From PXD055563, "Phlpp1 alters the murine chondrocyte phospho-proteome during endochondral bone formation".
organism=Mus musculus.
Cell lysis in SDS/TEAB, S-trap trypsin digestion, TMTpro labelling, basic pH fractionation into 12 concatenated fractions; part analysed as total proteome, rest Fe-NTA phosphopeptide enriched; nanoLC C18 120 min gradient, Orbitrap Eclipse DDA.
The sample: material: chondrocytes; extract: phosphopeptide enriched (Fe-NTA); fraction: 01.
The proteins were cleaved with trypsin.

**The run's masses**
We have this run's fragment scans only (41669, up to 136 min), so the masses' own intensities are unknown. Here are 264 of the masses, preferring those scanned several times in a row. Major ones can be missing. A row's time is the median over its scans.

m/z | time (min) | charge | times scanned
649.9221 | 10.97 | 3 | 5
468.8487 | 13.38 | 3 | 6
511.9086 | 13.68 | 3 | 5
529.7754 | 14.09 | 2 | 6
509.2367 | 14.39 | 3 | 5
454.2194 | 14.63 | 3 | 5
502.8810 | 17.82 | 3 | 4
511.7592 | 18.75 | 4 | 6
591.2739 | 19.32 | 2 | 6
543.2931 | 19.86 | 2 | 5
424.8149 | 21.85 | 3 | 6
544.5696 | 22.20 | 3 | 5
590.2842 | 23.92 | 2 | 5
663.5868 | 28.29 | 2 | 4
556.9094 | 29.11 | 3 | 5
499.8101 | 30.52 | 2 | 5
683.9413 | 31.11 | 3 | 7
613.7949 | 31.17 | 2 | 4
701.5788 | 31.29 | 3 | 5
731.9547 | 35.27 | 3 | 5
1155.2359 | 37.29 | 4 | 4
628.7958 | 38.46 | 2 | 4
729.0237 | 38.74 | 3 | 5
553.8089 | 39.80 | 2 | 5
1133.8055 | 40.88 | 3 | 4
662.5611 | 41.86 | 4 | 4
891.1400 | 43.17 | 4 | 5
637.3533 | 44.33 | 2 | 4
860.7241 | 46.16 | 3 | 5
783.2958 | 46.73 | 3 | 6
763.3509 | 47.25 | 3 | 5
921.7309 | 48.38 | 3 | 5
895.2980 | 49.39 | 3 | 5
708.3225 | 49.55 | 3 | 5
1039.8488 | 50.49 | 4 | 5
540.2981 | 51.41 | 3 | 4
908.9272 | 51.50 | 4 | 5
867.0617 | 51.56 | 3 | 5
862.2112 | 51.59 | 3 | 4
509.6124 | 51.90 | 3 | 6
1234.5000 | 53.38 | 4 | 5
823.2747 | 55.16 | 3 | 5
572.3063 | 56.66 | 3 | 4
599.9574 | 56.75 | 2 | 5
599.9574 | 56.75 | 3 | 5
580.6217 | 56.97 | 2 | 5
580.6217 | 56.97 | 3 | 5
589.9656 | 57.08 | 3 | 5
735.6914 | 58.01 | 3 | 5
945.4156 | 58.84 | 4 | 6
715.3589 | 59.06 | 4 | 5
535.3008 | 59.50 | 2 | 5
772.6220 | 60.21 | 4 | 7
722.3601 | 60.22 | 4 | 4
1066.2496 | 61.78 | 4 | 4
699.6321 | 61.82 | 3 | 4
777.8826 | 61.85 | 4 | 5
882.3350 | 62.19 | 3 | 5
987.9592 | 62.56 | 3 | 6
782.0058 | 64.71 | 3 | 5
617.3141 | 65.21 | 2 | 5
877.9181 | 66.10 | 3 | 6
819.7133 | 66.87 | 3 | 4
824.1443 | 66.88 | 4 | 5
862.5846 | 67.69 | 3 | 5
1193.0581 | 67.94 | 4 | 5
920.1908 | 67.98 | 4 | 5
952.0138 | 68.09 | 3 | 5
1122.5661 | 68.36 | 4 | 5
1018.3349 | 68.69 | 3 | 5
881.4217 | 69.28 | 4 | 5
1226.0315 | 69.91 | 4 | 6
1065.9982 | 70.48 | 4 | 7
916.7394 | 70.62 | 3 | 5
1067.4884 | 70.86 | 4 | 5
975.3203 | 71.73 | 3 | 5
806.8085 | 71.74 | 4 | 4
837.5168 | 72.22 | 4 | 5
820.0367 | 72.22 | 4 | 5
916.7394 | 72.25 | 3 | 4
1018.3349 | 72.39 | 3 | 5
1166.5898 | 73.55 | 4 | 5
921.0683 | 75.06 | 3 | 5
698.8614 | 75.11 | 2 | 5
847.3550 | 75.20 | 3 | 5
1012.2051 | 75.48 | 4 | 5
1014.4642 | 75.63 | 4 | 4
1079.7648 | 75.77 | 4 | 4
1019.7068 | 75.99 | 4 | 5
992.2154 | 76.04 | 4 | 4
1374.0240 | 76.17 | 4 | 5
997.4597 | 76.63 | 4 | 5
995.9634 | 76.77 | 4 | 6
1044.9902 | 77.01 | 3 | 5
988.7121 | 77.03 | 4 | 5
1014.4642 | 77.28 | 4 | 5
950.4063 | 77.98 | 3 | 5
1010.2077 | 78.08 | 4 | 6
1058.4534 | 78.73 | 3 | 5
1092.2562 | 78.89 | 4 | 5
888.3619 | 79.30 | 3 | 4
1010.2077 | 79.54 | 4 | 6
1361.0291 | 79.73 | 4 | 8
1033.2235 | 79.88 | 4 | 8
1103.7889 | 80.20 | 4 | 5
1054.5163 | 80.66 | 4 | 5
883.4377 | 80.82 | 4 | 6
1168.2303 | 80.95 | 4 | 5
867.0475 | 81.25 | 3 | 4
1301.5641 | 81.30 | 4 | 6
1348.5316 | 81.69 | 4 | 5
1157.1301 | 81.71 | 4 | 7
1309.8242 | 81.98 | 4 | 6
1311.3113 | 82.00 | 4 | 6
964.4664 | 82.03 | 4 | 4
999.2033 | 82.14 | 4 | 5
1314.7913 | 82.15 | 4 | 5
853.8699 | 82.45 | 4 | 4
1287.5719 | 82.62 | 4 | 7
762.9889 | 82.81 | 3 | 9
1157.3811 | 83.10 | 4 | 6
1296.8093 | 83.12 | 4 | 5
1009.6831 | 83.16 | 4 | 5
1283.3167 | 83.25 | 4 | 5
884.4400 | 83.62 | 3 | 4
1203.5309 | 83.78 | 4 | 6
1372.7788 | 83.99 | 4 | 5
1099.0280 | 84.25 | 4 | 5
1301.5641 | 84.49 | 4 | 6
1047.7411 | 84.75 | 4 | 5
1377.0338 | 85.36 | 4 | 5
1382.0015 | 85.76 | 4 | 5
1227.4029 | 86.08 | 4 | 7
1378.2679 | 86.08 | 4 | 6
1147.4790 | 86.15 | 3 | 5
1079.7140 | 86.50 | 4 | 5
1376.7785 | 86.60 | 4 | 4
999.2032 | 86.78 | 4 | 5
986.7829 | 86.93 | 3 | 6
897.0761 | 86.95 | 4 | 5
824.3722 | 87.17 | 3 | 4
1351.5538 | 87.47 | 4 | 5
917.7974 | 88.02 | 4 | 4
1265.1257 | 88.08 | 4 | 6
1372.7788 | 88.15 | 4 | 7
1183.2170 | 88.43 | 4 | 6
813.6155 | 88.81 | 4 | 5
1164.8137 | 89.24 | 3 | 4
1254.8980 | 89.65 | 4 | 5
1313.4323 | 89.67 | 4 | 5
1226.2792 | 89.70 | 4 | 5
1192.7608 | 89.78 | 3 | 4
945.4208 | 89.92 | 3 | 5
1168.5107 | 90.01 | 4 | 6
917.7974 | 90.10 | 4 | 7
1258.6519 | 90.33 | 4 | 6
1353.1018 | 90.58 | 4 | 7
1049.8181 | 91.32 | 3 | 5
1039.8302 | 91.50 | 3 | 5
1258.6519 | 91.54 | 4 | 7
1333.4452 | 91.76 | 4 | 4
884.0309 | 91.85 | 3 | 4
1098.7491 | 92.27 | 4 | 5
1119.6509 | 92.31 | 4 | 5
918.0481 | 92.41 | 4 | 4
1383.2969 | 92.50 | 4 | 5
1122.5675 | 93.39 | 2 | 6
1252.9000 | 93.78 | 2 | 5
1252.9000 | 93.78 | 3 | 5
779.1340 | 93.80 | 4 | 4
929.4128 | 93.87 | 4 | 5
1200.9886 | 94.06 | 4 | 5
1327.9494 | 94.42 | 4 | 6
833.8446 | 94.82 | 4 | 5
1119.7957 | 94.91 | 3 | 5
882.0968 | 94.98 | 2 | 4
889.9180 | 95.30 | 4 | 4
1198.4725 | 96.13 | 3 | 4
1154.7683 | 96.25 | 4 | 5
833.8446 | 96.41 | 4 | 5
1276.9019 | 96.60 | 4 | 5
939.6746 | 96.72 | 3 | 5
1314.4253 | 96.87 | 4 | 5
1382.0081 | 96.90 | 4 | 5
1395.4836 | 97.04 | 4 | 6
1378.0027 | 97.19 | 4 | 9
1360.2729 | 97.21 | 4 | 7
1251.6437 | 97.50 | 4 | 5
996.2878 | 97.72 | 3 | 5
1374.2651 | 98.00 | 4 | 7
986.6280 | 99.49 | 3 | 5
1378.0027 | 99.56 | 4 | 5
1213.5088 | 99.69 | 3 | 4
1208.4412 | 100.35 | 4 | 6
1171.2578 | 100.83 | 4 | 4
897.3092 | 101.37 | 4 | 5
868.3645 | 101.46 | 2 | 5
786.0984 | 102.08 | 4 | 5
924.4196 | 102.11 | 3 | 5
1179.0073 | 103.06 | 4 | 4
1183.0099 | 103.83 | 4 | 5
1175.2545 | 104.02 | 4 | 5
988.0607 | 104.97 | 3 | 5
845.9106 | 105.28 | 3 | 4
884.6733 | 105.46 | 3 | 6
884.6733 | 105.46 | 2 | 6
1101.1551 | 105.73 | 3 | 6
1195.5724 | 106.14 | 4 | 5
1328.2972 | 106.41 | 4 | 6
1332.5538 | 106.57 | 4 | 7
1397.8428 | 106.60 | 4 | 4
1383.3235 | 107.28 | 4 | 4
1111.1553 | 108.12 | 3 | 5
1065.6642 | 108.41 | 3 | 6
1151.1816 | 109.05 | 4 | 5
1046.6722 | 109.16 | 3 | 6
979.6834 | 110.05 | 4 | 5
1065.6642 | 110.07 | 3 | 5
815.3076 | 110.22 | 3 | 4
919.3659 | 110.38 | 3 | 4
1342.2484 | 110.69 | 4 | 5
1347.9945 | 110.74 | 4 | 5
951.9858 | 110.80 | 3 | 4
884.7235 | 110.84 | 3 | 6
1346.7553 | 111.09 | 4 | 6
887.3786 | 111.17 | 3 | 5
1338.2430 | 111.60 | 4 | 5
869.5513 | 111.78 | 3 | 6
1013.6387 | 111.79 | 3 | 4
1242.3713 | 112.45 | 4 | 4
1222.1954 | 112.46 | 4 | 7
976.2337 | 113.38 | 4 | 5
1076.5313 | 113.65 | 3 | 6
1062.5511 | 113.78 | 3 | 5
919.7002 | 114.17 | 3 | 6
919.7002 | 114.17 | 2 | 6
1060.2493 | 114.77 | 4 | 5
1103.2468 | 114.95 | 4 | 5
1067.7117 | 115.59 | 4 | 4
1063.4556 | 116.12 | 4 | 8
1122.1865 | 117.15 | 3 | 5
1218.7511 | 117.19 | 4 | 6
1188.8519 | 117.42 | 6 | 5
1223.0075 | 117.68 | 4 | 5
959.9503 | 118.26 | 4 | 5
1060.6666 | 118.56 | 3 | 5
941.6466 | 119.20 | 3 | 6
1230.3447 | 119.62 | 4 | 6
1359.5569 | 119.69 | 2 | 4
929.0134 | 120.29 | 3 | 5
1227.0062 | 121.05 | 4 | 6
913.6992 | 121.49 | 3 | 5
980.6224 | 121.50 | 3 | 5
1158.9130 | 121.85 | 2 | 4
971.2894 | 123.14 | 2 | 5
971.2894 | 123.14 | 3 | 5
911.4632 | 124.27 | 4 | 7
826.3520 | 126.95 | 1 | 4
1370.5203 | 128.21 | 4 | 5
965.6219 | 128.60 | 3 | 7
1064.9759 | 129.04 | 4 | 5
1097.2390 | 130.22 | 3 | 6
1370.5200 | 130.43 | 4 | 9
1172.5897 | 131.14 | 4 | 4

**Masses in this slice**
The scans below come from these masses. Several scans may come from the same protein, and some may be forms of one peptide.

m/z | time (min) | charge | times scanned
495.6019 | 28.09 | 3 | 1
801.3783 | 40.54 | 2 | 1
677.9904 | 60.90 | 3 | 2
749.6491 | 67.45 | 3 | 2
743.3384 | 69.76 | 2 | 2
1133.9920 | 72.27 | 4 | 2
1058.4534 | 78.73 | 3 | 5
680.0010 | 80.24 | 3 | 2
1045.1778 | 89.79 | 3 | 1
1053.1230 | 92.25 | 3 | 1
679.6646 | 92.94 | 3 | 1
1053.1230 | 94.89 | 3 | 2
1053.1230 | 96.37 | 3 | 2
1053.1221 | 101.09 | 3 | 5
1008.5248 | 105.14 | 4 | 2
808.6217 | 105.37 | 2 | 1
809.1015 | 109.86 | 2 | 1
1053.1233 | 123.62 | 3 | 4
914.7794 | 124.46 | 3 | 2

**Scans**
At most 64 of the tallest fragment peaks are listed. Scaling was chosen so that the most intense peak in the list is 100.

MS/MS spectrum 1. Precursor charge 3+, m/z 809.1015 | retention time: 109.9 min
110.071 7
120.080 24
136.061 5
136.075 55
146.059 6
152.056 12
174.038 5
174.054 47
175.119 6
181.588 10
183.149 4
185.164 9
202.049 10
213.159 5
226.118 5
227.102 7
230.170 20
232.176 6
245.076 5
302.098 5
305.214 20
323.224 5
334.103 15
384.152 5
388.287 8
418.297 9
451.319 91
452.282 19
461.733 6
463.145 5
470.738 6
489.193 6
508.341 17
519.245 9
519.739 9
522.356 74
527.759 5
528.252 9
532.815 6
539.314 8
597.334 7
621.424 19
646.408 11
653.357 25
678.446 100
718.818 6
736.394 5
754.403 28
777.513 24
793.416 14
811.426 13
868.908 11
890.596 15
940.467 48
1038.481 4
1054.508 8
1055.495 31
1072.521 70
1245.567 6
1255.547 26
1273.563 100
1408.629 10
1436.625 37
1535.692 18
What each peak is: 451.319 y1 +K[TMTpro], 522.356 y2 +A, 621.424 y3 +V, 678.446 y4 +G, 777.513 y5 +V, 890.596 y6 +L, 452.282 b1 +[TMTpro]-F, 539.314 b2 +S, 653.357 b3 +N, 754.403 b4 +T, 811.426 b5 +G, 940.467 b6 +E, 1055.495 b7 +D, 1273.563 b8 +W[Dioxidation], 1436.625 b9 +Y, 1535.692 b10 +V, 736.394 b4-H2O, 793.416 b5-H2O, 1255.547 b8-H2O, 1245.567 a8, 1408.629 a9, 185.164 int(VL-CO), 213.159 int(VL), 245.076 int(ED), 302.098 int(GED), 334.103 int(DW[Dioxidation]), 463.145 int(EDW[Dioxidation]), 120.080 imm. F, 136.075 imm. Y, 305.214 intact tag
Plausible peptides:
  [TMTpro]-FSNTGEDW[Dioxidation]YVLVGVAK[TMTpro]	highly likely
Protein: Splicing factor 3B subunit 3 (Sf3b3, Q921M3)

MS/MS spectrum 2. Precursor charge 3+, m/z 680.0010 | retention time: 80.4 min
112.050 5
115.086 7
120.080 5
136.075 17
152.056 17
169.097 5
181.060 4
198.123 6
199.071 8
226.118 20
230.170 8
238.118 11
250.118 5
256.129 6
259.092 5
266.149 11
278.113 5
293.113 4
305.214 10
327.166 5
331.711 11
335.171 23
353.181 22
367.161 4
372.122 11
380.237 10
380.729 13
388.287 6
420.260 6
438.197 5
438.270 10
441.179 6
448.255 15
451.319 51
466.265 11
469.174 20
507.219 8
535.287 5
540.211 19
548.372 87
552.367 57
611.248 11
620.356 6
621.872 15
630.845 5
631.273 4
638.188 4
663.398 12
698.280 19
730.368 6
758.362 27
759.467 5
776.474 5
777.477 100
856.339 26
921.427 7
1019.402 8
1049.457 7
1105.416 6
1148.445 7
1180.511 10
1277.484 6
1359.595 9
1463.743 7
What each peak is: 451.319 y1 +K[TMTpro], 552.367 y2 +T, 777.477 y4 +PQ, 621.872 y9²⁺, 638.188 b5, 663.398 y3-NH3, 331.711 y3-H2O²⁺, 759.467 y4-H2O, 380.237 y4-H2O²⁺, 380.729 y4-NH3²⁺, 372.122 b3-H3PO4, 469.174 b4-H3PO4, 540.211 b5-H3PO4, 611.248 b6-H3PO4, 698.280 b7-H3PO4, 169.097 int(PA), 198.123 int(PQ-CO), 226.118 int(PQ), 238.118 int(ASP-H2O), 256.129 int(ASP), 266.149 int(PPA), 327.166 int(PQT), 353.181 int(ASPP), 466.265 int(PPASL), 305.214 intact tag
Plausible peptides:
  [Acetyl]-MES[Phospho]PAASPPASLPQTK[TMTpro]	almost certain
Protein: Dual specificity mitogen-activated protein kinase kinase 3 (Map2k3, O09110)

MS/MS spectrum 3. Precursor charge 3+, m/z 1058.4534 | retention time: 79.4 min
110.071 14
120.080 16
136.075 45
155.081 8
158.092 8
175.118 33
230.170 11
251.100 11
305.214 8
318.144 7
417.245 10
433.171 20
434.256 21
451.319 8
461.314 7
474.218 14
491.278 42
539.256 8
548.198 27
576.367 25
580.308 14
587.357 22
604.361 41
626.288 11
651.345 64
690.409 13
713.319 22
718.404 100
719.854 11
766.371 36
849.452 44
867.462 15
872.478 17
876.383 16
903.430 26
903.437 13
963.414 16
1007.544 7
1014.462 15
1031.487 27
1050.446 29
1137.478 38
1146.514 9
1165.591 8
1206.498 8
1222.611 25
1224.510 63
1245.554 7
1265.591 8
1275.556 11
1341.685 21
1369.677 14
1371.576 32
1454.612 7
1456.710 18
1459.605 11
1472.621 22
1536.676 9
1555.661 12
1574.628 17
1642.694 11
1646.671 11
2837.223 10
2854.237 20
What each peak is: 175.118 y1 +R, 539.256 y5, 626.288 y6 +S, 713.319 y7 +S, 876.383 y8 +Y, 963.414 y9 +S, 1050.446 y10 +S, 1137.478 y11 +S, 1224.510 y12 +S, 1371.576 y13 +F, 1472.621 y14 +T, 461.314 b1 +[TMTpro]-R, 474.218 b5²⁺, 158.092 y1-NH3, 1206.498 y12-H2O, 1454.612 y14-H2O, 1555.661 y15-CH4SO, 1642.694 y16-CH4SO, 587.357 b3-H3PO4, 849.452 b5-H3PO4, 1165.591 b9-H3PO4, 1245.554 b9-H2O, 1222.611 b10-H3PO4, 1369.677 b11-H3PO4, 1456.710 b12-H3PO4, 1536.676 b12-H2O, 251.100 int(SY), 120.080 imm. F, 136.075 imm. Y, 305.214 intact tag
Plausible peptides:
  [TMTpro]-RGS[Phospho]FDATGSGFSM[Oxidation]TFSSSSYSSSGYGR	highly likely
  [TMTpro]-RGSFDAT[Phospho]GSGFSM[Oxidation]TFSSSSYSSSGYGR	less likely
Protein: Plectin (Plec, Q9QXS1)

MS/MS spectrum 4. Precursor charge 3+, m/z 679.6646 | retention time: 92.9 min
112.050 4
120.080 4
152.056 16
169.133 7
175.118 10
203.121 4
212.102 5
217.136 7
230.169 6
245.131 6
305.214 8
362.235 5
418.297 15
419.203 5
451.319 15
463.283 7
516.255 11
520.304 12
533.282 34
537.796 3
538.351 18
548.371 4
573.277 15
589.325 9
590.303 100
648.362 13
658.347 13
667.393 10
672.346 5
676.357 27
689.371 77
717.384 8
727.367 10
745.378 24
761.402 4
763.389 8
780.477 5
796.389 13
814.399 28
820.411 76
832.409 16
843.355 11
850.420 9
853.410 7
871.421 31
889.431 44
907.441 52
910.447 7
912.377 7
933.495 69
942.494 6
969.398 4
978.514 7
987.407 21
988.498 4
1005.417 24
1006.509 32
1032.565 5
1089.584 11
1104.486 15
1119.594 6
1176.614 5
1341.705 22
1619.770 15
What each peak is: 175.118 y1 +R, 533.282 y4 +PNF, 590.303 y5 +G, 689.371 y6 +V, 820.411 y7 +M, 933.495 y8 +L, 1032.565 y9 +V, 1089.584 y10 +G, 1176.614 y11 +S, 362.235 b1 +[TMTpro]-G, 463.283 b2 +T, 520.304 b3 +G, 1005.417 b8, 1104.486 b9 +V, 419.203 y3-NH3, 516.255 y4-NH3, 573.277 y5-NH3, 672.346 y6-NH3, 589.325 b4-H3PO4, 676.357 b5-H3PO4, 763.389 b6-H3PO4, 843.355 b6-H2O, 850.420 b7-H3PO4, 907.441 b8-H3PO4, 987.407 b8-H2O, 1006.509 b9-H3PO4, 1119.594 b10-H3PO4, 212.102 int(PN), 217.136 int(LM-CO), 245.131 int(LM), 120.080 imm. F, 305.214 intact tag
Plausible peptides:
  [TMTpro]-GTGS[Phospho]SSSGVLMVGPNFR	more likely than not
  [TMTpro]-GTGSS[Phospho]SSGVLMVGPNFR	less likely
  [TMTpro]-GTGSSS[Phospho]SGVLMVGPNFR	less likely
Protein: Casein kinase I isoform gamma-3 (Csnk1g3, Q8C4X2)

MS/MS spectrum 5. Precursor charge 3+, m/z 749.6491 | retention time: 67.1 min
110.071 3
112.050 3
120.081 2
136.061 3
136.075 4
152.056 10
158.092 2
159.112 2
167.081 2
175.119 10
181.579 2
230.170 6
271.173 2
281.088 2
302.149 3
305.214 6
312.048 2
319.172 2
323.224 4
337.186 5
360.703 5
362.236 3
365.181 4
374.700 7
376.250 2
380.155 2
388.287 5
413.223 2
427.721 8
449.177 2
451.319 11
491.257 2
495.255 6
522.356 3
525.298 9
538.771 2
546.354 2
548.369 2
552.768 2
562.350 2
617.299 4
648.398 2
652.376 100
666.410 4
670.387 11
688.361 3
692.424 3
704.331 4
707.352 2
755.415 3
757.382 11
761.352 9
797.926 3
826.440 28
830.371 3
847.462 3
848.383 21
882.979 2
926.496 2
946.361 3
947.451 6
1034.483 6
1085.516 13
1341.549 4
What each peak is: 175.119 y1 +R, 319.172 y3 +GS, 491.257 y5 +TA, 946.361 y10, 362.236 b1 +[TMTpro]-G, 525.298 b2 +Y, 688.361 b3 +Y, 158.092 y1-NH3, 302.149 y3-NH3, 617.299 y7-H3PO4, 704.331 y8-H3PO4, 761.352 y9-H3PO4, 848.383 y10-H3PO4, 947.451 y11-H3PO4, 1034.483 y12-H3PO4, 757.382 b4-H3PO4, 136.075 imm. Y, 305.214 intact tag
Plausible peptides:
  [TMTpro]-GYYS[Phospho]PYSVSGSGS[Phospho]TAGSR	more likely than not
  [TMTpro]-GYYS[Phospho]PYSVSGS[Phospho]GSTAGSR	less likely
Protein: Plectin (Plec, Q9QXS1)

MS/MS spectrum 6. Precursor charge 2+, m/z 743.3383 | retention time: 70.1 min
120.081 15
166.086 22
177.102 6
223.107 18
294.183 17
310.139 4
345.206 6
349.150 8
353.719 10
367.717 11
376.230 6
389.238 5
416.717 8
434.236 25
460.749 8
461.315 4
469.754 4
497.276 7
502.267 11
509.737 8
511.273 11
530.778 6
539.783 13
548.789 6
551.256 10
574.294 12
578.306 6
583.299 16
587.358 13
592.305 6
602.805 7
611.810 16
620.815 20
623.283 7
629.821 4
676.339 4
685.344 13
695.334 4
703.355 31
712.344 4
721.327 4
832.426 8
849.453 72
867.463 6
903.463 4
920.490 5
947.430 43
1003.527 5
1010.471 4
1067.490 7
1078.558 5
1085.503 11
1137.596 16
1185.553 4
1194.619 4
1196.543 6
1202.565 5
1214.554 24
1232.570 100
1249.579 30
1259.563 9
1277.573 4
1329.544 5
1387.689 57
What each peak is: 166.086 y1 +F, 223.107 y2 +G, 310.139 y3 +S, 461.315 b1 +[TMTpro]-R, 947.430 b5, 509.737 b6²⁺ +A, 349.150 y4-H2O, 587.358 b3-H3PO4, 849.453 b5-H3PO4, 920.490 b6-H3PO4, 460.749 b6-H3PO4²⁺, 511.273 b7-H3PO4²⁺, 551.256 b7-H2O²⁺, 1078.558 b8-H3PO4, 539.783 b8-H3PO4²⁺, 583.299 b9-H3PO4²⁺, 623.283 b9-H2O²⁺, 611.810 b10-H3PO4²⁺, 120.081 imm. F
Plausible peptides:
  [TMTpro]-RGS[Phospho]FDATGSGF	almost certain
Protein: Plectin (Plec, Q9QXS1)

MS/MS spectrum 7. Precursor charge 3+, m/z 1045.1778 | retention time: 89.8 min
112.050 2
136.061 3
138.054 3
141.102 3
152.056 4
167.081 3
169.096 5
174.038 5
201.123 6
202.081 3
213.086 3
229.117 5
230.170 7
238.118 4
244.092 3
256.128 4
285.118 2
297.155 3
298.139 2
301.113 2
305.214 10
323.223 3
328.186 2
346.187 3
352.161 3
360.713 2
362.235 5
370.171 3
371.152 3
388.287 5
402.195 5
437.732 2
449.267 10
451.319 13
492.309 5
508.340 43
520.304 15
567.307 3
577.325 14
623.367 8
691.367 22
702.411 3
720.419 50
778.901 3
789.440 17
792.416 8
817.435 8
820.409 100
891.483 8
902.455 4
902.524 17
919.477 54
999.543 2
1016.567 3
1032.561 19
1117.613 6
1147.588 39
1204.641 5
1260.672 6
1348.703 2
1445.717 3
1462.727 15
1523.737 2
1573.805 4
What each peak is: 451.319 y1 +K[TMTpro], 508.340 y2 +G, 623.367 y3 +D, 720.419 y4 +P, 360.713 y4²⁺, 362.235 b1 +[TMTpro]-G, 449.267 b2 +S, 520.304 b3 +A, 577.325 b4 +G, 691.367 b5 +N, 820.409 b6 +E, 919.477 b7 +V, 1032.561 b8 +I, 1147.588 b9 +D, 1260.672 b10 +L, 1462.727 b12 +SD, 702.411 y4-H2O, 789.440 y5-H3PO4, 902.524 y6-H3PO4, 1016.567 y7-H3PO4, 1117.613 y8-H3PO4, 1204.641 y9-H3PO4, 1573.805 y13-H3PO4, 902.455 b7-NH3, 492.309 a3, 792.416 a6, 891.483 a7, 141.102 int(PA-CO), 169.096 int(PA), 201.123 int(LS), 202.081 int(SN), 213.086 int(DP), 229.117 int(EV), 238.118 int(PAS-H2O), 244.092 int(NE), 256.128 int(PAS), 301.113 int(GNE), 328.186 int(VID), 370.171 int(PASN), 371.152 int(SDPA), 305.214 intact tag
Plausible peptides:
  [TMTpro]-GSAGNEVIDLSDPASNSTNLS[Phospho]PDGK[TMTpro]	almost certain
Protein: NEDD4-binding protein 1 (N4bp1, Q6A037)

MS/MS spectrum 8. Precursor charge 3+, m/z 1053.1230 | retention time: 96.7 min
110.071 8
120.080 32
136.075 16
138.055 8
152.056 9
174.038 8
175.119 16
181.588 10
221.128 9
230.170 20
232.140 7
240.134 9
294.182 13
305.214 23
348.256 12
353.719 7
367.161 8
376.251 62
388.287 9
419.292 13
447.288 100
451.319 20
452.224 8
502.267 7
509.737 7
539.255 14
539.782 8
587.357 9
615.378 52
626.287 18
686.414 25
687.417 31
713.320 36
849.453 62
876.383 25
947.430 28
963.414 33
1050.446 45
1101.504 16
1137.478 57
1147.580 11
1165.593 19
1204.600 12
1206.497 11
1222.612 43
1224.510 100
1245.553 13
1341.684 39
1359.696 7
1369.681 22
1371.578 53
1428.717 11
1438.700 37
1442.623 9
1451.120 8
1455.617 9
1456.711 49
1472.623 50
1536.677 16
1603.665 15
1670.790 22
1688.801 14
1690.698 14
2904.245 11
Relative to scan 3, this peptide measures about 15.99 Da lighter. The peaks in common include scan 3's y7, y8, y9, y10, y11, y12, y13 and y14.
What each peak is: 175.119 y1 +R, 232.140 y2 +G, 452.224 y4 +GY, 539.255 y5 +S, 626.287 y6 +S, 713.320 y7 +S, 876.383 y8 +Y, 963.414 y9 +S, 1050.446 y10 +S, 1137.478 y11 +S, 1224.510 y12 +S, 1371.578 y13 +F, 1472.623 y14 +T, 1603.665 y15 +M, 1690.698 y16 +S, 947.430 b5, 509.737 b6²⁺ +A, 1206.497 y12-H2O, 587.357 b3-H3PO4, 294.182 b3-H3PO4²⁺, 849.453 b5-H3PO4, 1101.504 b7-H2O, 539.782 b8-H3PO4²⁺, 1165.593 b9-H3PO4, 1245.553 b9-H2O, 1222.612 b10-H3PO4, 1369.681 b11-H3PO4, 1456.711 b12-H3PO4, 1536.677 b12-H2O, 1688.801 b14-H3PO4, 120.080 imm. F, 136.075 imm. Y, 305.214 intact tag
Plausible peptides:
  [TMTpro]-RGS[Phospho]FDATGSGFSMTFSSSSYSSSGYGR	almost certain
Protein: Plectin (Plec, Q9QXS1)

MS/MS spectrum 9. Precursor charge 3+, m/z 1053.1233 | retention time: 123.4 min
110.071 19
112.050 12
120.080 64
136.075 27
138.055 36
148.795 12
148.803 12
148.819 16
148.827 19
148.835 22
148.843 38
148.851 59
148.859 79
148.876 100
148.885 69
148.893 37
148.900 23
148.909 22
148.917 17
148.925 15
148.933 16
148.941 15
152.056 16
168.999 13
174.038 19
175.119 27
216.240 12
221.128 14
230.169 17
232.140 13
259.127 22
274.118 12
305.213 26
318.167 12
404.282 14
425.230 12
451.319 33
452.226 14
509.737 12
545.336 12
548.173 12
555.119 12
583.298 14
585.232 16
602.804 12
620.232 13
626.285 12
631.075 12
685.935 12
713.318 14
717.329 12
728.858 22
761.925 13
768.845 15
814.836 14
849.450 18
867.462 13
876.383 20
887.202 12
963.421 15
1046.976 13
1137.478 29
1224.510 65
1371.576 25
The same precursor as scan 8, but 27 min later. The peaks in common include that scan's y4, y6, y7, y8, y9, y11, y12 and y13.
What each peak is: 175.119 y1 +R, 232.140 y2 +G, 452.226 y4 +GY, 626.285 y6 +SS, 713.318 y7 +S, 876.383 y8 +Y, 963.421 y9 +S, 1137.478 y11 +SS, 1224.510 y12 +S, 1371.576 y13 +F, 509.737 b6²⁺, 849.450 b5-H3PO4, 425.230 b5-H3PO4²⁺, 583.298 b9-H3PO4²⁺, 728.858 b12-H3PO4²⁺, 768.845 b12-H2O²⁺, 120.080 imm. F, 136.075 imm. Y, 305.213 intact tag
Plausible peptides:
  [TMTpro]-RGS[Phospho]FDATGSGFSMTFSSSSYSSSGYGR	highly likely
Protein: Plectin (Plec, Q9QXS1)

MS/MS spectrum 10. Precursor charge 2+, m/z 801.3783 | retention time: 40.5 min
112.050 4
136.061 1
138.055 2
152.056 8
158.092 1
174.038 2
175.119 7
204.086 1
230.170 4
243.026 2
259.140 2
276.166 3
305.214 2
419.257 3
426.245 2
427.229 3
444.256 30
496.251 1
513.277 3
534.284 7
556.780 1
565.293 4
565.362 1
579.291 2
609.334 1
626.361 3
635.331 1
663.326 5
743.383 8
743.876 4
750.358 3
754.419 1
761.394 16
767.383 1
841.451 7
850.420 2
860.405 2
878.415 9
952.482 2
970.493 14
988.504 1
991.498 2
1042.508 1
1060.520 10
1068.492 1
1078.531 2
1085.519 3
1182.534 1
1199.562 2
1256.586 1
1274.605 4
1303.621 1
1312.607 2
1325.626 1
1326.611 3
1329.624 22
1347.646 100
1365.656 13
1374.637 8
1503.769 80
What each peak is: 175.119 y1 +R, 276.166 y2 +T, 444.256 y4 +PA, 419.257 b1 +[TMTpro]-N, 534.284 b2 +D, 663.326 b3 +E, 750.358 b4 +S, 878.415 b5 +Q, 991.498 b6 +L, 158.092 y1-NH3, 259.140 y2-NH3, 426.245 y4-H2O, 427.229 y4-NH3, 513.277 y5-H3PO4, 626.361 y6-H3PO4, 754.419 y7-H3PO4, 841.451 y8-H3PO4, 970.493 y9-H3PO4, 1085.519 y10-H3PO4, 860.405 b5-H2O, 1060.520 b7-H3PO4, 635.331 a3, 850.420 a5, 305.214 intact tag
Plausible peptides:
  [TMTpro]-NDESQLS[Phospho]PATR	almost certain
Protein: Plectin (Plec, Q9QXS1)

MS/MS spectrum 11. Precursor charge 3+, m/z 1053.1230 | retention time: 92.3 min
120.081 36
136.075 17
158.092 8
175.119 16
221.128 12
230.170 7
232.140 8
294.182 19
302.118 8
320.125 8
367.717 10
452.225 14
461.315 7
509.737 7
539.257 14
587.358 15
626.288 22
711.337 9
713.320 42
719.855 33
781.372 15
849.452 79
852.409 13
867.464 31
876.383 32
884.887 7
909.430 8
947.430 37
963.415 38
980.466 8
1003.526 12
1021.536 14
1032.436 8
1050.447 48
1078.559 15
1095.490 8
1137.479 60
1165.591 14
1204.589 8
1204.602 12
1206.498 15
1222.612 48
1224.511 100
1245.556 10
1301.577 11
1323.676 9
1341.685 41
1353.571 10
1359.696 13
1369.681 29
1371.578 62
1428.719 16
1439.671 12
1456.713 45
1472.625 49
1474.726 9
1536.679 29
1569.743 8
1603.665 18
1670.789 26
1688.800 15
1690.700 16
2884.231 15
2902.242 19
The same precursor as scan 8, but 4 min earlier. Shared peaks include scan 8's y9, y10, y11, y12, y13, y14, y15 and y16.
What each peak is: 175.119 y1 +R, 232.140 y2 +G, 452.225 y4 +GY, 539.257 y5 +S, 626.288 y6 +S, 713.320 y7 +S, 876.383 y8 +Y, 963.415 y9 +S, 1050.447 y10 +S, 1137.479 y11 +S, 1224.511 y12 +S, 1371.578 y13 +F, 1472.625 y14 +T, 1603.665 y15 +M, 1690.700 y16 +S, 461.315 b1 +[TMTpro]-R, 947.430 b5, 509.737 b6²⁺ +A, 1353.571 b23²⁺, 158.092 y1-NH3, 1032.436 y10-H2O, 1206.498 y12-H2O, 587.358 b3-H3PO4, 294.182 b3-H3PO4²⁺, 367.717 b4-H3PO4²⁺, 849.452 b5-H3PO4, 1021.536 b7-H3PO4, 1078.559 b8-H3PO4, 1165.591 b9-H3PO4, 1245.556 b9-H2O, 1222.612 b10-H3PO4, 1369.681 b11-H3PO4, 1456.713 b12-H3PO4, 1536.679 b12-H2O, 1688.800 b14-H3PO4, 884.887 b14-H2O²⁺, 302.118 int(SMT-H2O), 320.125 int(SMT), 120.081 imm. F, 136.075 imm. Y
Plausible peptides:
  [TMTpro]-RGS[Phospho]FDATGSGFSMTFSSSSYSSSGYGR	almost certain
Protein: Plectin (Plec, Q9QXS1)

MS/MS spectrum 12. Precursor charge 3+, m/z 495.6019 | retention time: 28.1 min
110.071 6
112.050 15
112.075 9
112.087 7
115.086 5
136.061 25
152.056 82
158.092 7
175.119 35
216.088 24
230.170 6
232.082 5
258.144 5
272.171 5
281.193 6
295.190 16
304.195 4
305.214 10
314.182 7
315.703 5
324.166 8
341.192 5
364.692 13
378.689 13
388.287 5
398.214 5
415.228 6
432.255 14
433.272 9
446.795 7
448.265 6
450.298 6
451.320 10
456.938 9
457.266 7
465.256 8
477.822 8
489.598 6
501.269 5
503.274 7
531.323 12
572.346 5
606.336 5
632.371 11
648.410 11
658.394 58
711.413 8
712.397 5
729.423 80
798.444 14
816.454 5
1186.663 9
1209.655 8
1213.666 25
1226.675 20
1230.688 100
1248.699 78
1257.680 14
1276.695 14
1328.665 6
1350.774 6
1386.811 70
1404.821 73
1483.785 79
What each peak is: 175.119 y1 +R, 729.423 y6, 433.272 b1 +[TMTpro]-Q, 295.190 b2²⁺ +R, 378.689 b3²⁺ +S[Phospho], 158.092 y1-NH3, 711.413 y6-H2O, 712.397 y6-NH3, 798.444 y7-H3PO4, 572.346 b2-NH3, 658.394 b3-H3PO4, 489.598 precursor-H2O³⁺, 112.087 imm. R-NH3, 305.214 intact tag
Plausible peptides:
  [TMTpro]-QRS[Phospho]LELQAR	less likely
Protein: FYVE, RhoGEF and PH domain-containing protein 1 (Fgd1, P52734), if the peptide is right

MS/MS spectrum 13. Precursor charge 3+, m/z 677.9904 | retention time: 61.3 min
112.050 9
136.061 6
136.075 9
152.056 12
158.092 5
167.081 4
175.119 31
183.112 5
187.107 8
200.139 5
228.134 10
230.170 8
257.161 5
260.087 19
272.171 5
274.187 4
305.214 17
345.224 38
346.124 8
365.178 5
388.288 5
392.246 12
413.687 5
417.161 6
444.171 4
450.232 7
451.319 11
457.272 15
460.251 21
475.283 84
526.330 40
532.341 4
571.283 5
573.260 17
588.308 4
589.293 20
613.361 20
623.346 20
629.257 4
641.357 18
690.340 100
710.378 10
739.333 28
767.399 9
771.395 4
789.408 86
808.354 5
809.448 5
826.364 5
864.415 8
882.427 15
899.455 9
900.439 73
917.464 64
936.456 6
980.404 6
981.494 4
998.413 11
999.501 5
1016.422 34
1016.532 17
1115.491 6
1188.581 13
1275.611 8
What each peak is: 175.119 y1 +R, 274.187 y2 +V, 345.224 y3 +A, 460.251 y4 +D, 589.293 y5 +E, 690.340 y6 +T, 789.408 y7 +V, 917.464 y8 +Q, 1016.532 y9 +V, 1188.581 y11 +GD, 1275.611 y12 +S, 392.246 b1 +[TMTpro]-S, 573.260 b2 +T[Phospho], 1016.422 b7, 1115.491 b8 +V, 158.092 y1-NH3, 257.161 y2-NH3, 571.283 y5-H2O, 771.395 y7-H2O, 899.455 y8-H2O, 900.439 y8-NH3, 450.232 y8-H2O²⁺, 999.501 y9-NH3, 475.283 b2-H3PO4, 739.333 b4-H2O, 826.364 b5-H2O, 998.413 b7-H2O, 200.139 int(VQ-CO), 228.134 int(VQ), 260.087 int(SGD), 346.124 int(TED), 417.161 int(TEDA), 444.171 int(PSSGD), 305.214 intact tag
Plausible peptides:
  [TMTpro]-ST[Phospho]PSSGDVQVTEDAVR	highly likely
Protein: General transcription factor IIF subunit 1 (Gtf2f1, Q3THK3)

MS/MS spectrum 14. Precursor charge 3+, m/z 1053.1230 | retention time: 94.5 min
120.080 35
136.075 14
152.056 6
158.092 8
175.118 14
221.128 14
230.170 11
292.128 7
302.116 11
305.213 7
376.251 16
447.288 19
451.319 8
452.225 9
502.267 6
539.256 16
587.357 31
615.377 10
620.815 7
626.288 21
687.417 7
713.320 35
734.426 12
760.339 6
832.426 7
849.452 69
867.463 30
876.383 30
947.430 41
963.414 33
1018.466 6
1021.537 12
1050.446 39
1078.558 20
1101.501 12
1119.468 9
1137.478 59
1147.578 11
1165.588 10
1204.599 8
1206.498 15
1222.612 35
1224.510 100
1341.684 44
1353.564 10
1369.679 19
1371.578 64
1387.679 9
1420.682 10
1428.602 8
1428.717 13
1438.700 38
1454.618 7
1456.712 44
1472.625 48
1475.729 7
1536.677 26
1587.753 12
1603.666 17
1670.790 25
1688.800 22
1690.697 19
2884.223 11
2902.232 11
Same precursor as scan 8, but 2 min earlier. Recurring here: scan 8's y9, y10, y11, y12, y13, y14, y15 and y16.
What each peak is: 175.118 y1 +R, 452.225 y4 +GYG, 539.256 y5 +S, 626.288 y6 +S, 713.320 y7 +S, 876.383 y8 +Y, 963.414 y9 +S, 1050.446 y10 +S, 1137.478 y11 +S, 1224.510 y12 +S, 1371.578 y13 +F, 1472.625 y14 +T, 1603.666 y15 +M, 1690.697 y16 +S, 947.430 b5, 1018.466 b6 +A, 1353.564 b23²⁺, 158.092 y1-NH3, 1119.468 y11-H2O, 1206.498 y12-H2O, 1454.618 y14-H2O, 587.357 b3-H3PO4, 734.426 b4-H3PO4, 849.452 b5-H3PO4, 1021.537 b7-H3PO4, 1101.501 b7-H2O, 1078.558 b8-H3PO4, 1165.588 b9-H3PO4, 1222.612 b10-H3PO4, 1369.679 b11-H3PO4, 1456.712 b12-H3PO4, 1536.677 b12-H2O, 1587.753 b13-H3PO4, 1688.800 b14-H3PO4, 292.128 int(SGF), 120.080 imm. F, 136.075 imm. Y, 305.213 intact tag
Plausible peptides:
  [TMTpro]-RGS[Phospho]FDATGSGFSMTFSSSSYSSSGYGR	almost certain
Protein: Plectin (Plec, Q9QXS1)

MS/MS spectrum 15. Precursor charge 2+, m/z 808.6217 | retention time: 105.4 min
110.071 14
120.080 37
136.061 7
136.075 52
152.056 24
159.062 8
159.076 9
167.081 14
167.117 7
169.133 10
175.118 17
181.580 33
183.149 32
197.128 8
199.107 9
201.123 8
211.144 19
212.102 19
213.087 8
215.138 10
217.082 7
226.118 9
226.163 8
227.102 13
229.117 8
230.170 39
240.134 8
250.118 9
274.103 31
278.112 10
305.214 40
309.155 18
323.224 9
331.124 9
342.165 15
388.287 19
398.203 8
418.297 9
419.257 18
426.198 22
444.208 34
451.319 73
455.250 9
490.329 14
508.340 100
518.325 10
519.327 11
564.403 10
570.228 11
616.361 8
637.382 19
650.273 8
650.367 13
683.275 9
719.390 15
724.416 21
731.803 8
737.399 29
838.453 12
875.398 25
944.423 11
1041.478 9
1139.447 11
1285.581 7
What each peak is: none
Plausible peptides: no reliable match

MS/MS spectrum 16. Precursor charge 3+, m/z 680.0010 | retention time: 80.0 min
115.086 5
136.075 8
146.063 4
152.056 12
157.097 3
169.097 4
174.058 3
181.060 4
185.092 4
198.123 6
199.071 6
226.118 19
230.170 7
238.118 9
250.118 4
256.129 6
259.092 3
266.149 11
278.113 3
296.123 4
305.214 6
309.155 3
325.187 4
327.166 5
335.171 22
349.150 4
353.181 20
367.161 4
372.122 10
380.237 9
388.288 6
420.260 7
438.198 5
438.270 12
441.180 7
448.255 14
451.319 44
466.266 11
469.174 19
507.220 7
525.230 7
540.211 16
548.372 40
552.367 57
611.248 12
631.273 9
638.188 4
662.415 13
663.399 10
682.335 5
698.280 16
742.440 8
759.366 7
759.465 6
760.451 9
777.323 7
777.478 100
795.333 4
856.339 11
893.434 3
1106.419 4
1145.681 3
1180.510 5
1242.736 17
Same precursor as scan 2 and at about the same time. Shared peaks include scan 2's b5, y1, y2 and y4.
What each peak is: 451.319 y1 +K[TMTpro], 552.367 y2 +T, 777.478 y4 +PQ, 1145.681 y8, 1242.736 y9 +P, 174.058 b1 +[Acetyl]-M, 638.188 b5, 662.415 y3-H2O, 663.399 y3-NH3, 759.465 y4-H2O, 760.451 y4-NH3, 380.237 y4-H2O²⁺, 372.122 b3-H3PO4, 469.174 b4-H3PO4, 540.211 b5-H3PO4, 611.248 b6-H3PO4, 698.280 b7-H3PO4, 795.333 b8-H3PO4, 146.063 a1, 157.097 int(SP-CO), 169.097 int(PA), 185.092 int(SP), 198.123 int(PQ-CO), 226.118 int(PQ), 238.118 int(ASP-H2O), 256.129 int(ASP), 266.149 int(PPA), 309.155 int(PQT-H2O), 327.166 int(PQT), 353.181 int(ASPP), 466.266 int(PPASL), 305.214 intact tag
Plausible peptides:
  [Acetyl]-MES[Phospho]PAASPPASLPQTK[TMTpro]	almost certain
Protein: Dual specificity mitogen-activated protein kinase kinase 3 (Map2k3, O09110)

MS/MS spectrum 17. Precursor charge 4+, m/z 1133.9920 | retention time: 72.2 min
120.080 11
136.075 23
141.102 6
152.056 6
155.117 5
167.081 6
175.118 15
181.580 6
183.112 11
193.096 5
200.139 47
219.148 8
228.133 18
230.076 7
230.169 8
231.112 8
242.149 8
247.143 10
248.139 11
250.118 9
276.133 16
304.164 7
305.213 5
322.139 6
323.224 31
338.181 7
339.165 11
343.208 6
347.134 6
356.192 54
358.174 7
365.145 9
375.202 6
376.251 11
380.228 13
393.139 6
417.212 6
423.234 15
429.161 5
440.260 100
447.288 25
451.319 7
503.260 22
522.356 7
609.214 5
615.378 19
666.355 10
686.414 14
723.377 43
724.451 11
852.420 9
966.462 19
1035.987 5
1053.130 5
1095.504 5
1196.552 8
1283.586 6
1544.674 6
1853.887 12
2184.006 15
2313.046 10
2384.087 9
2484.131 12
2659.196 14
What each peak is: 175.118 y1 +R, 343.208 y3 +PA, 440.260 y4 +P, 666.355 y6 +PE, 723.377 y7 +G, 852.420 y8 +E, 966.462 y9 +N, 1095.504 y10 +E, 1196.552 y11 +T, 1283.586 y12 +S, 423.234 y4-NH3, 230.076 int(N[Deamidated]GG), 304.164 int(FVG), 375.202 int(QFV), 429.161 int(PSED), 120.080 imm. F, 136.075 imm. Y, 305.213 intact tag
Plausible peptides:
  [TMTpro]-NLQFVGVN[Deamidated]GGY[Phospho]ESPSEDSSTAENSEHESTENEGPEPPAR	about even
  [TMTpro]-N[Deamidated]LQFVGVNGGY[Phospho]ESPSEDSSTAENSEHESTENEGPEPPAR	less likely
  [TMTpro]-NLQFVGVNGGYES[Phospho]PSEDSSTAENSEHESTENEGPEPPAR with an M+1 precursor	less likely
  [TMTpro]-NLQFVGVNGGY[Phospho]ESPSEDSSTAEN[Deamidated]SEHESTENEGPEPPAR	less likely
Protein: KN motif and ankyrin repeat domain-containing protein 2 (Kank2, Q8BX02), if the peptide is right

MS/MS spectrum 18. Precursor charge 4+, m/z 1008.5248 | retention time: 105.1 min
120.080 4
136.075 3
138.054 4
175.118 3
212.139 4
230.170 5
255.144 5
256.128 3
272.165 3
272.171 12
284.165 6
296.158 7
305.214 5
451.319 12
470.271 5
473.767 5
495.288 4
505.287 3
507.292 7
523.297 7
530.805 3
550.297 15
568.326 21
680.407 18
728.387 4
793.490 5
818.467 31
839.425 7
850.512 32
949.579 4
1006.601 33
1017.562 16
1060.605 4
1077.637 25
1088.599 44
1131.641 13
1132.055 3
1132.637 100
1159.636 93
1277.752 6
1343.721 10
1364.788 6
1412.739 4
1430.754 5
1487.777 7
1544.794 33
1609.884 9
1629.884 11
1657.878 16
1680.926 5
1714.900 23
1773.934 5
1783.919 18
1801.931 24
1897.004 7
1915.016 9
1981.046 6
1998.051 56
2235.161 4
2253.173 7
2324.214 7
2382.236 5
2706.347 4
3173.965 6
What each peak is: 175.118 y1 +R, 272.171 y2 +P, 470.271 y4 +PT, 284.165 y5²⁺ +P, 680.407 y6 +L, 793.490 y7 +L, 850.512 y8 +G, 949.579 y9 +V, 1006.601 y10 +G, 1077.637 y11 +A, 1277.752 y13 +SL, 1364.788 y14 +S, 1609.884 y17 +GST, 1680.926 y18 +A, 818.467 b4, 473.767 b5²⁺ +Q, 1017.562 b6 +A, 1088.599 b7 +A, 1159.636 b8 +A, 1343.721 b10 +PS, 1430.754 b11 +S, 1487.777 b12 +G, 1544.794 b13 +G, 1657.878 b14 +L, 1714.900 b15 +G, 1801.931 b16 +S, 1915.016 b17 +L, 255.144 y2-NH3, 550.297 y5-NH3, 495.288 y10-NH3²⁺, 1060.605 y11-NH3, 530.805 y11-NH3²⁺, 1412.739 b11-H2O, 1783.919 b16-H2O, 1897.004 b17-H2O, 1998.051 b18-H3PO4, 1132.055 b20-NH3²⁺, 2253.173 b21-H3PO4, 2324.214 b22-H3PO4, 1131.641 a8, 1629.884 a14, 1773.934 a16, 256.128 int(APS), 296.158 int(PPT), 305.214 intact tag
Plausible peptides:
  [TMTpro]-RLEDQAAAPSSGGLGSLT[Phospho]PSAAGSTSSLAGVGLLPPTPR	highly likely
  [TMTpro]-RLEDQAAAPSSGGLGSLTPS[Phospho]AAGSTSSLAGVGLLPPTPR	less likely
Protein: KN motif and ankyrin repeat domain-containing protein 2 (Kank2, Q8BX02)

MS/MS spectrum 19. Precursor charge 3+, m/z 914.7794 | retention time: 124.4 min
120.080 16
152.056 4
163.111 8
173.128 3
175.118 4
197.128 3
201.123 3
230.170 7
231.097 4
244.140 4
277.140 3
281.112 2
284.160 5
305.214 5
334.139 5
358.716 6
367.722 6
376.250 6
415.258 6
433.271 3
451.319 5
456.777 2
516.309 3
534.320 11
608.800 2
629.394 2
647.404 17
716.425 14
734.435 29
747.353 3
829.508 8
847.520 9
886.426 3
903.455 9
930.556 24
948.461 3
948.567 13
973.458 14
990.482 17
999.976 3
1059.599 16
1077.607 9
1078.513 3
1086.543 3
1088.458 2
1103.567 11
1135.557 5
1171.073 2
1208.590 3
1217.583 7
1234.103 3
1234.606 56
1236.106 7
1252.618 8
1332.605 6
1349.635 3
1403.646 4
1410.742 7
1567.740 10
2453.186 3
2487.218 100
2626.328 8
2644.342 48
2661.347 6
What each peak is: 175.118 y1 +R, 1088.458 y10, 376.250 b1 +[TMTpro]-A, 433.271 b2 +G, 534.320 b3 +T, 647.404 b4 +L, 734.435 b5 +S, 847.520 b6 +I, 948.567 b7 +T, 1077.607 b8 +E, 1410.742 b11 +FAD, 244.140 y2-H3PO4, 903.455 y9-H3PO4, 990.482 y10-H3PO4, 1103.567 y11-H3PO4, 1234.606 y12-H3PO4, 1349.635 y13-H3PO4, 1567.740 y15-H3PO4, 415.258 b2-H2O, 516.309 b3-H2O, 629.394 b4-H2O, 716.425 b5-H2O, 829.508 b6-H2O, 930.556 b7-H2O, 1059.599 b8-H2O, 173.128 int(LS-CO), 201.123 int(LS), 231.097 int(TE), 334.139 int(FAD), 120.080 imm. F, 305.214 intact tag
Plausible peptides:
  [TMTpro]-AGTLSITEFADMLSGNAGGFRS[Phospho]R	almost certain
Protein: Plectin (Plec, Q9QXS1)

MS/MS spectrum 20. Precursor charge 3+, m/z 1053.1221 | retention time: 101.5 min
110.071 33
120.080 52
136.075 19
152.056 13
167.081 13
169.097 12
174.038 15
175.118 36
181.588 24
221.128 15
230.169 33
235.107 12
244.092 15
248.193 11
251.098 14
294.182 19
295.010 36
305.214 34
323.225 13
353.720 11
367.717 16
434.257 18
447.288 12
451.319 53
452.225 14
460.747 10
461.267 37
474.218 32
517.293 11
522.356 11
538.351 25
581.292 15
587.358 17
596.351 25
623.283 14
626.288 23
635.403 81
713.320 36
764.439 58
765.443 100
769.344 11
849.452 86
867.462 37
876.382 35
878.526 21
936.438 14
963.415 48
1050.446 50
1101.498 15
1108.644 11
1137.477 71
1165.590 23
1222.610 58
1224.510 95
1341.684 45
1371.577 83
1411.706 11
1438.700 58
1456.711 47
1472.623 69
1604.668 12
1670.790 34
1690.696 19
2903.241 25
Same precursor as scan 8, but 5 min later. The peaks in common include scan 8's y8, y9, y10, y11, y12, y13, y14 and y16.
What each peak is: 175.118 y1 +R, 452.225 y4 +GYG, 626.288 y6 +SS, 713.320 y7 +S, 876.382 y8 +Y, 963.415 y9 +S, 1050.446 y10 +S, 1137.477 y11 +S, 1224.510 y12 +S, 1371.577 y13 +F, 1472.623 y14 +T, 1690.696 y16 +SM, 474.218 b5²⁺, 587.358 b3-H3PO4, 294.182 b3-H3PO4²⁺, 367.717 b4-H3PO4²⁺, 849.452 b5-H3PO4, 460.747 b6-H3PO4²⁺, 1101.498 b7-H2O, 1165.590 b9-H3PO4, 623.283 b9-H2O²⁺, 1222.610 b10-H3PO4, 1456.711 b12-H3PO4, 235.107 int(FS), 120.080 imm. F, 136.075 imm. Y, 305.214 intact tag
Plausible peptides:
  [TMTpro]-RGS[Phospho]FDATGSGFSMTFSSSSYSSSGYGR	almost certain
Protein: Plectin (Plec, Q9QXS1)

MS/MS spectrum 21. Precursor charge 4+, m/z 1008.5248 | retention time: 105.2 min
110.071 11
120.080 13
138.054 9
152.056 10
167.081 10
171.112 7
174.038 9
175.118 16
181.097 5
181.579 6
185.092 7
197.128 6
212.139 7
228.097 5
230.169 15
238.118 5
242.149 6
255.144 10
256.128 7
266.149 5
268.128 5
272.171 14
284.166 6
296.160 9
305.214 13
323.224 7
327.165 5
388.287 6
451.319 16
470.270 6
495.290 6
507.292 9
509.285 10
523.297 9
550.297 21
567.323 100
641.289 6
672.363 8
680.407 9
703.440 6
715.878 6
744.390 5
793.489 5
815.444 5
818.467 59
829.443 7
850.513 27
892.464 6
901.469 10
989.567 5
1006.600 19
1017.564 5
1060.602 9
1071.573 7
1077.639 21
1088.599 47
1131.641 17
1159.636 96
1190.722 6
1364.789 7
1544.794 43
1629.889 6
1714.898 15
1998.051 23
What each peak is: 175.118 y1 +R, 272.171 y2 +P, 470.270 y4 +PT, 567.323 y5 +P, 284.166 y5²⁺, 680.407 y6 +L, 793.489 y7 +L, 850.513 y8 +G, 1006.600 y10 +GV, 1077.639 y11 +A, 1190.722 y12 +L, 1364.789 y14 +SS, 703.440 b3 +[TMTpro]-RLE, 818.467 b4 +D, 1017.564 b6 +QA, 509.285 b6²⁺, 1088.599 b7 +A, 1159.636 b8 +A, 672.363 b10²⁺ +PS, 715.878 b11²⁺ +S, 744.390 b12²⁺ +G, 1544.794 b13 +G, 829.443 b14²⁺ +L, 1714.898 b15 +G, 901.469 b16²⁺ +S, 255.144 y2-NH3, 550.297 y5-NH3, 989.567 y10-NH3, 495.290 y10-NH3²⁺, 1060.602 y11-NH3, 1071.573 b7-NH3, 892.464 b16-H2O²⁺, 1998.051 b18-H3PO4, 1131.641 a8, 167.081 int(PS-H2O), 171.112 int(GL), 185.092 int(PS), 238.118 int(APS-H2O), 242.149 int(LAG), 256.128 int(APS), 296.160 int(PPT), 327.165 int(AAPS), 305.214 intact tag
Plausible peptides:
  [TMTpro]-RLEDQAAAPSSGGLGSLT[Phospho]PSAAGSTSSLAGVGLLPPTPR	about even
  [TMTpro]-RLEDQAAAPSSGGLGS[Phospho]LTPSAAGSTSSLAGVGLLPPTPR	less likely
  [TMTpro]-RLEDQAAAPSSGGLGSLTPSAAGS[Phospho]TSSLAGVGLLPPTPR	less likely
  [TMTpro]-RLEDQAAAPSSGGLGSLTPS[Phospho]AAGSTSSLAGVGLLPPTPR	less likely
Protein: KN motif and ankyrin repeat domain-containing protein 2 (Kank2, Q8BX02)

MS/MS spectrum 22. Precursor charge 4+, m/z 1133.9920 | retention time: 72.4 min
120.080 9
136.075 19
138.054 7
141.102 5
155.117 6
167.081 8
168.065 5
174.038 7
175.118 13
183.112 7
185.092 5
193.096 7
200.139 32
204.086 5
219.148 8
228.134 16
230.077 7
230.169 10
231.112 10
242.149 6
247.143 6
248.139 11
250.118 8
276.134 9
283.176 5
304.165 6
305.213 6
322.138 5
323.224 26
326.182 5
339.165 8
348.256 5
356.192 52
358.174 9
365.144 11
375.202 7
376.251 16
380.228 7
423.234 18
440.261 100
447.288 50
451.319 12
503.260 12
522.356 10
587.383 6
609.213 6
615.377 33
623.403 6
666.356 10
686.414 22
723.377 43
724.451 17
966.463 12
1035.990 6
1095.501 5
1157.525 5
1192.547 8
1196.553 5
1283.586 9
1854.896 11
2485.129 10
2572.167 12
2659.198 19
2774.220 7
What each peak is: 175.118 y1 +R, 440.261 y4 +PPA, 666.356 y6 +PE, 723.377 y7 +G, 966.463 y9 +NE, 1095.501 y10 +E, 1196.553 y11 +T, 1283.586 y12 +S, 326.182 y3-NH3, 423.234 y4-NH3, 230.077 int(N[Deamidated]GG), 304.165 int(FVG), 375.202 int(QFV), 120.080 imm. F, 136.075 imm. Y, 305.213 intact tag
Plausible peptides:
  [TMTpro]-NLQFVGVN[Deamidated]GGY[Phospho]ESPSEDSSTAENSEHESTENEGPEPPAR	less likely
  [TMTpro]-N[Deamidated]LQFVGVNGGY[Phospho]ESPSEDSSTAENSEHESTENEGPEPPAR	less likely
Protein: KN motif and ankyrin repeat domain-containing protein 2 (Kank2, Q8BX02), if the peptide is right

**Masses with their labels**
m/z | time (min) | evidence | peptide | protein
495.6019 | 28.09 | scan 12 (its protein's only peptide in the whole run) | [TMTpro]-QRS[Phospho]LELQAR (only a guess) | Fgd1, if the peptide is right (rests on one peptide)
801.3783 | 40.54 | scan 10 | [TMTpro]-NDESQLS[Phospho]PATR | Plec
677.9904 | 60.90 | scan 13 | [TMTpro]-ST[Phospho]PSSGDVQVTEDAVR | Gtf2f1
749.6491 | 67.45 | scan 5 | [TMTpro]-GYYS[Phospho]PYSVSGSGS[Phospho]TAGSR (site uncertain) | Plec
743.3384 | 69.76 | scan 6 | [TMTpro]-RGS[Phospho]FDATGSGF | Plec
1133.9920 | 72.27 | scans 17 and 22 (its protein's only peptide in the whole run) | [TMTpro]-NLQFVGVN[Deamidated]GGY[Phospho]ESPSEDSSTAENSEHESTENEGPEPPAR (uncertain) | Kank2, if the peptide is right (rests on one peptide)
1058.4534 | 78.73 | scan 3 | [TMTpro]-RGS[Phospho]FDATGSGFSM[Oxidation]TFSSSSYSSSGYGR (site uncertain) | Plec
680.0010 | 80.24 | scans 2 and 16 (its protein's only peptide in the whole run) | [Acetyl]-MES[Phospho]PAASPPASLPQTK[TMTpro] | Map2k3 (rests on one peptide)
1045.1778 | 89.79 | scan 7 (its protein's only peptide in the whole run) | [TMTpro]-GSAGNEVIDLSDPASNSTNLS[Phospho]PDGK[TMTpro] | N4bp1 (rests on one peptide)
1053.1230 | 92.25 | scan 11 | [TMTpro]-RGS[Phospho]FDATGSGFSMTFSSSSYSSSGYGR | Plec
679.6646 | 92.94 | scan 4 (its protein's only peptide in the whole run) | [TMTpro]-GTGS[Phospho]SSSGVLMVGPNFR (site uncertain) | Csnk1g3 (rests on one peptide)
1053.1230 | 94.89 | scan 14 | [TMTpro]-RGS[Phospho]FDATGSGFSMTFSSSSYSSSGYGR | Plec
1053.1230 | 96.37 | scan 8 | [TMTpro]-RGS[Phospho]FDATGSGFSMTFSSSSYSSSGYGR | Plec
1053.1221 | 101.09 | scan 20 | [TMTpro]-RGS[Phospho]FDATGSGFSMTFSSSSYSSSGYGR | Plec
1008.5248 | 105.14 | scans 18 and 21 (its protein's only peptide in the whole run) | [TMTpro]-RLEDQAAAPSSGGLGSLT[Phospho]PSAAGSTSSLAGVGLLPPTPR (site uncertain) | Kank2 (rests on one peptide)
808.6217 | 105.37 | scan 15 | unlabelled | -
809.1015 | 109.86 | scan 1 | [TMTpro]-FSNTGEDW[Dioxidation]YVLVGVAK[TMTpro] | Sf3b3
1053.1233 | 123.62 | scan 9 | [TMTpro]-RGS[Phospho]FDATGSGFSMTFSSSSYSSSGYGR | Plec
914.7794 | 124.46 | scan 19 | [TMTpro]-AGTLSITEFADMLSGNAGGFRS[Phospho]R | Plec

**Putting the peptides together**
- Scans 3, 5, 6, 8, 9, 10, 11, 14, 19 and 20: 5 peptides of Plectin (Plec, Q9QXS1). These scans cover residues 722-732, 4368-4390, 4617-4634 and 4647-4673 of its 4691 residues.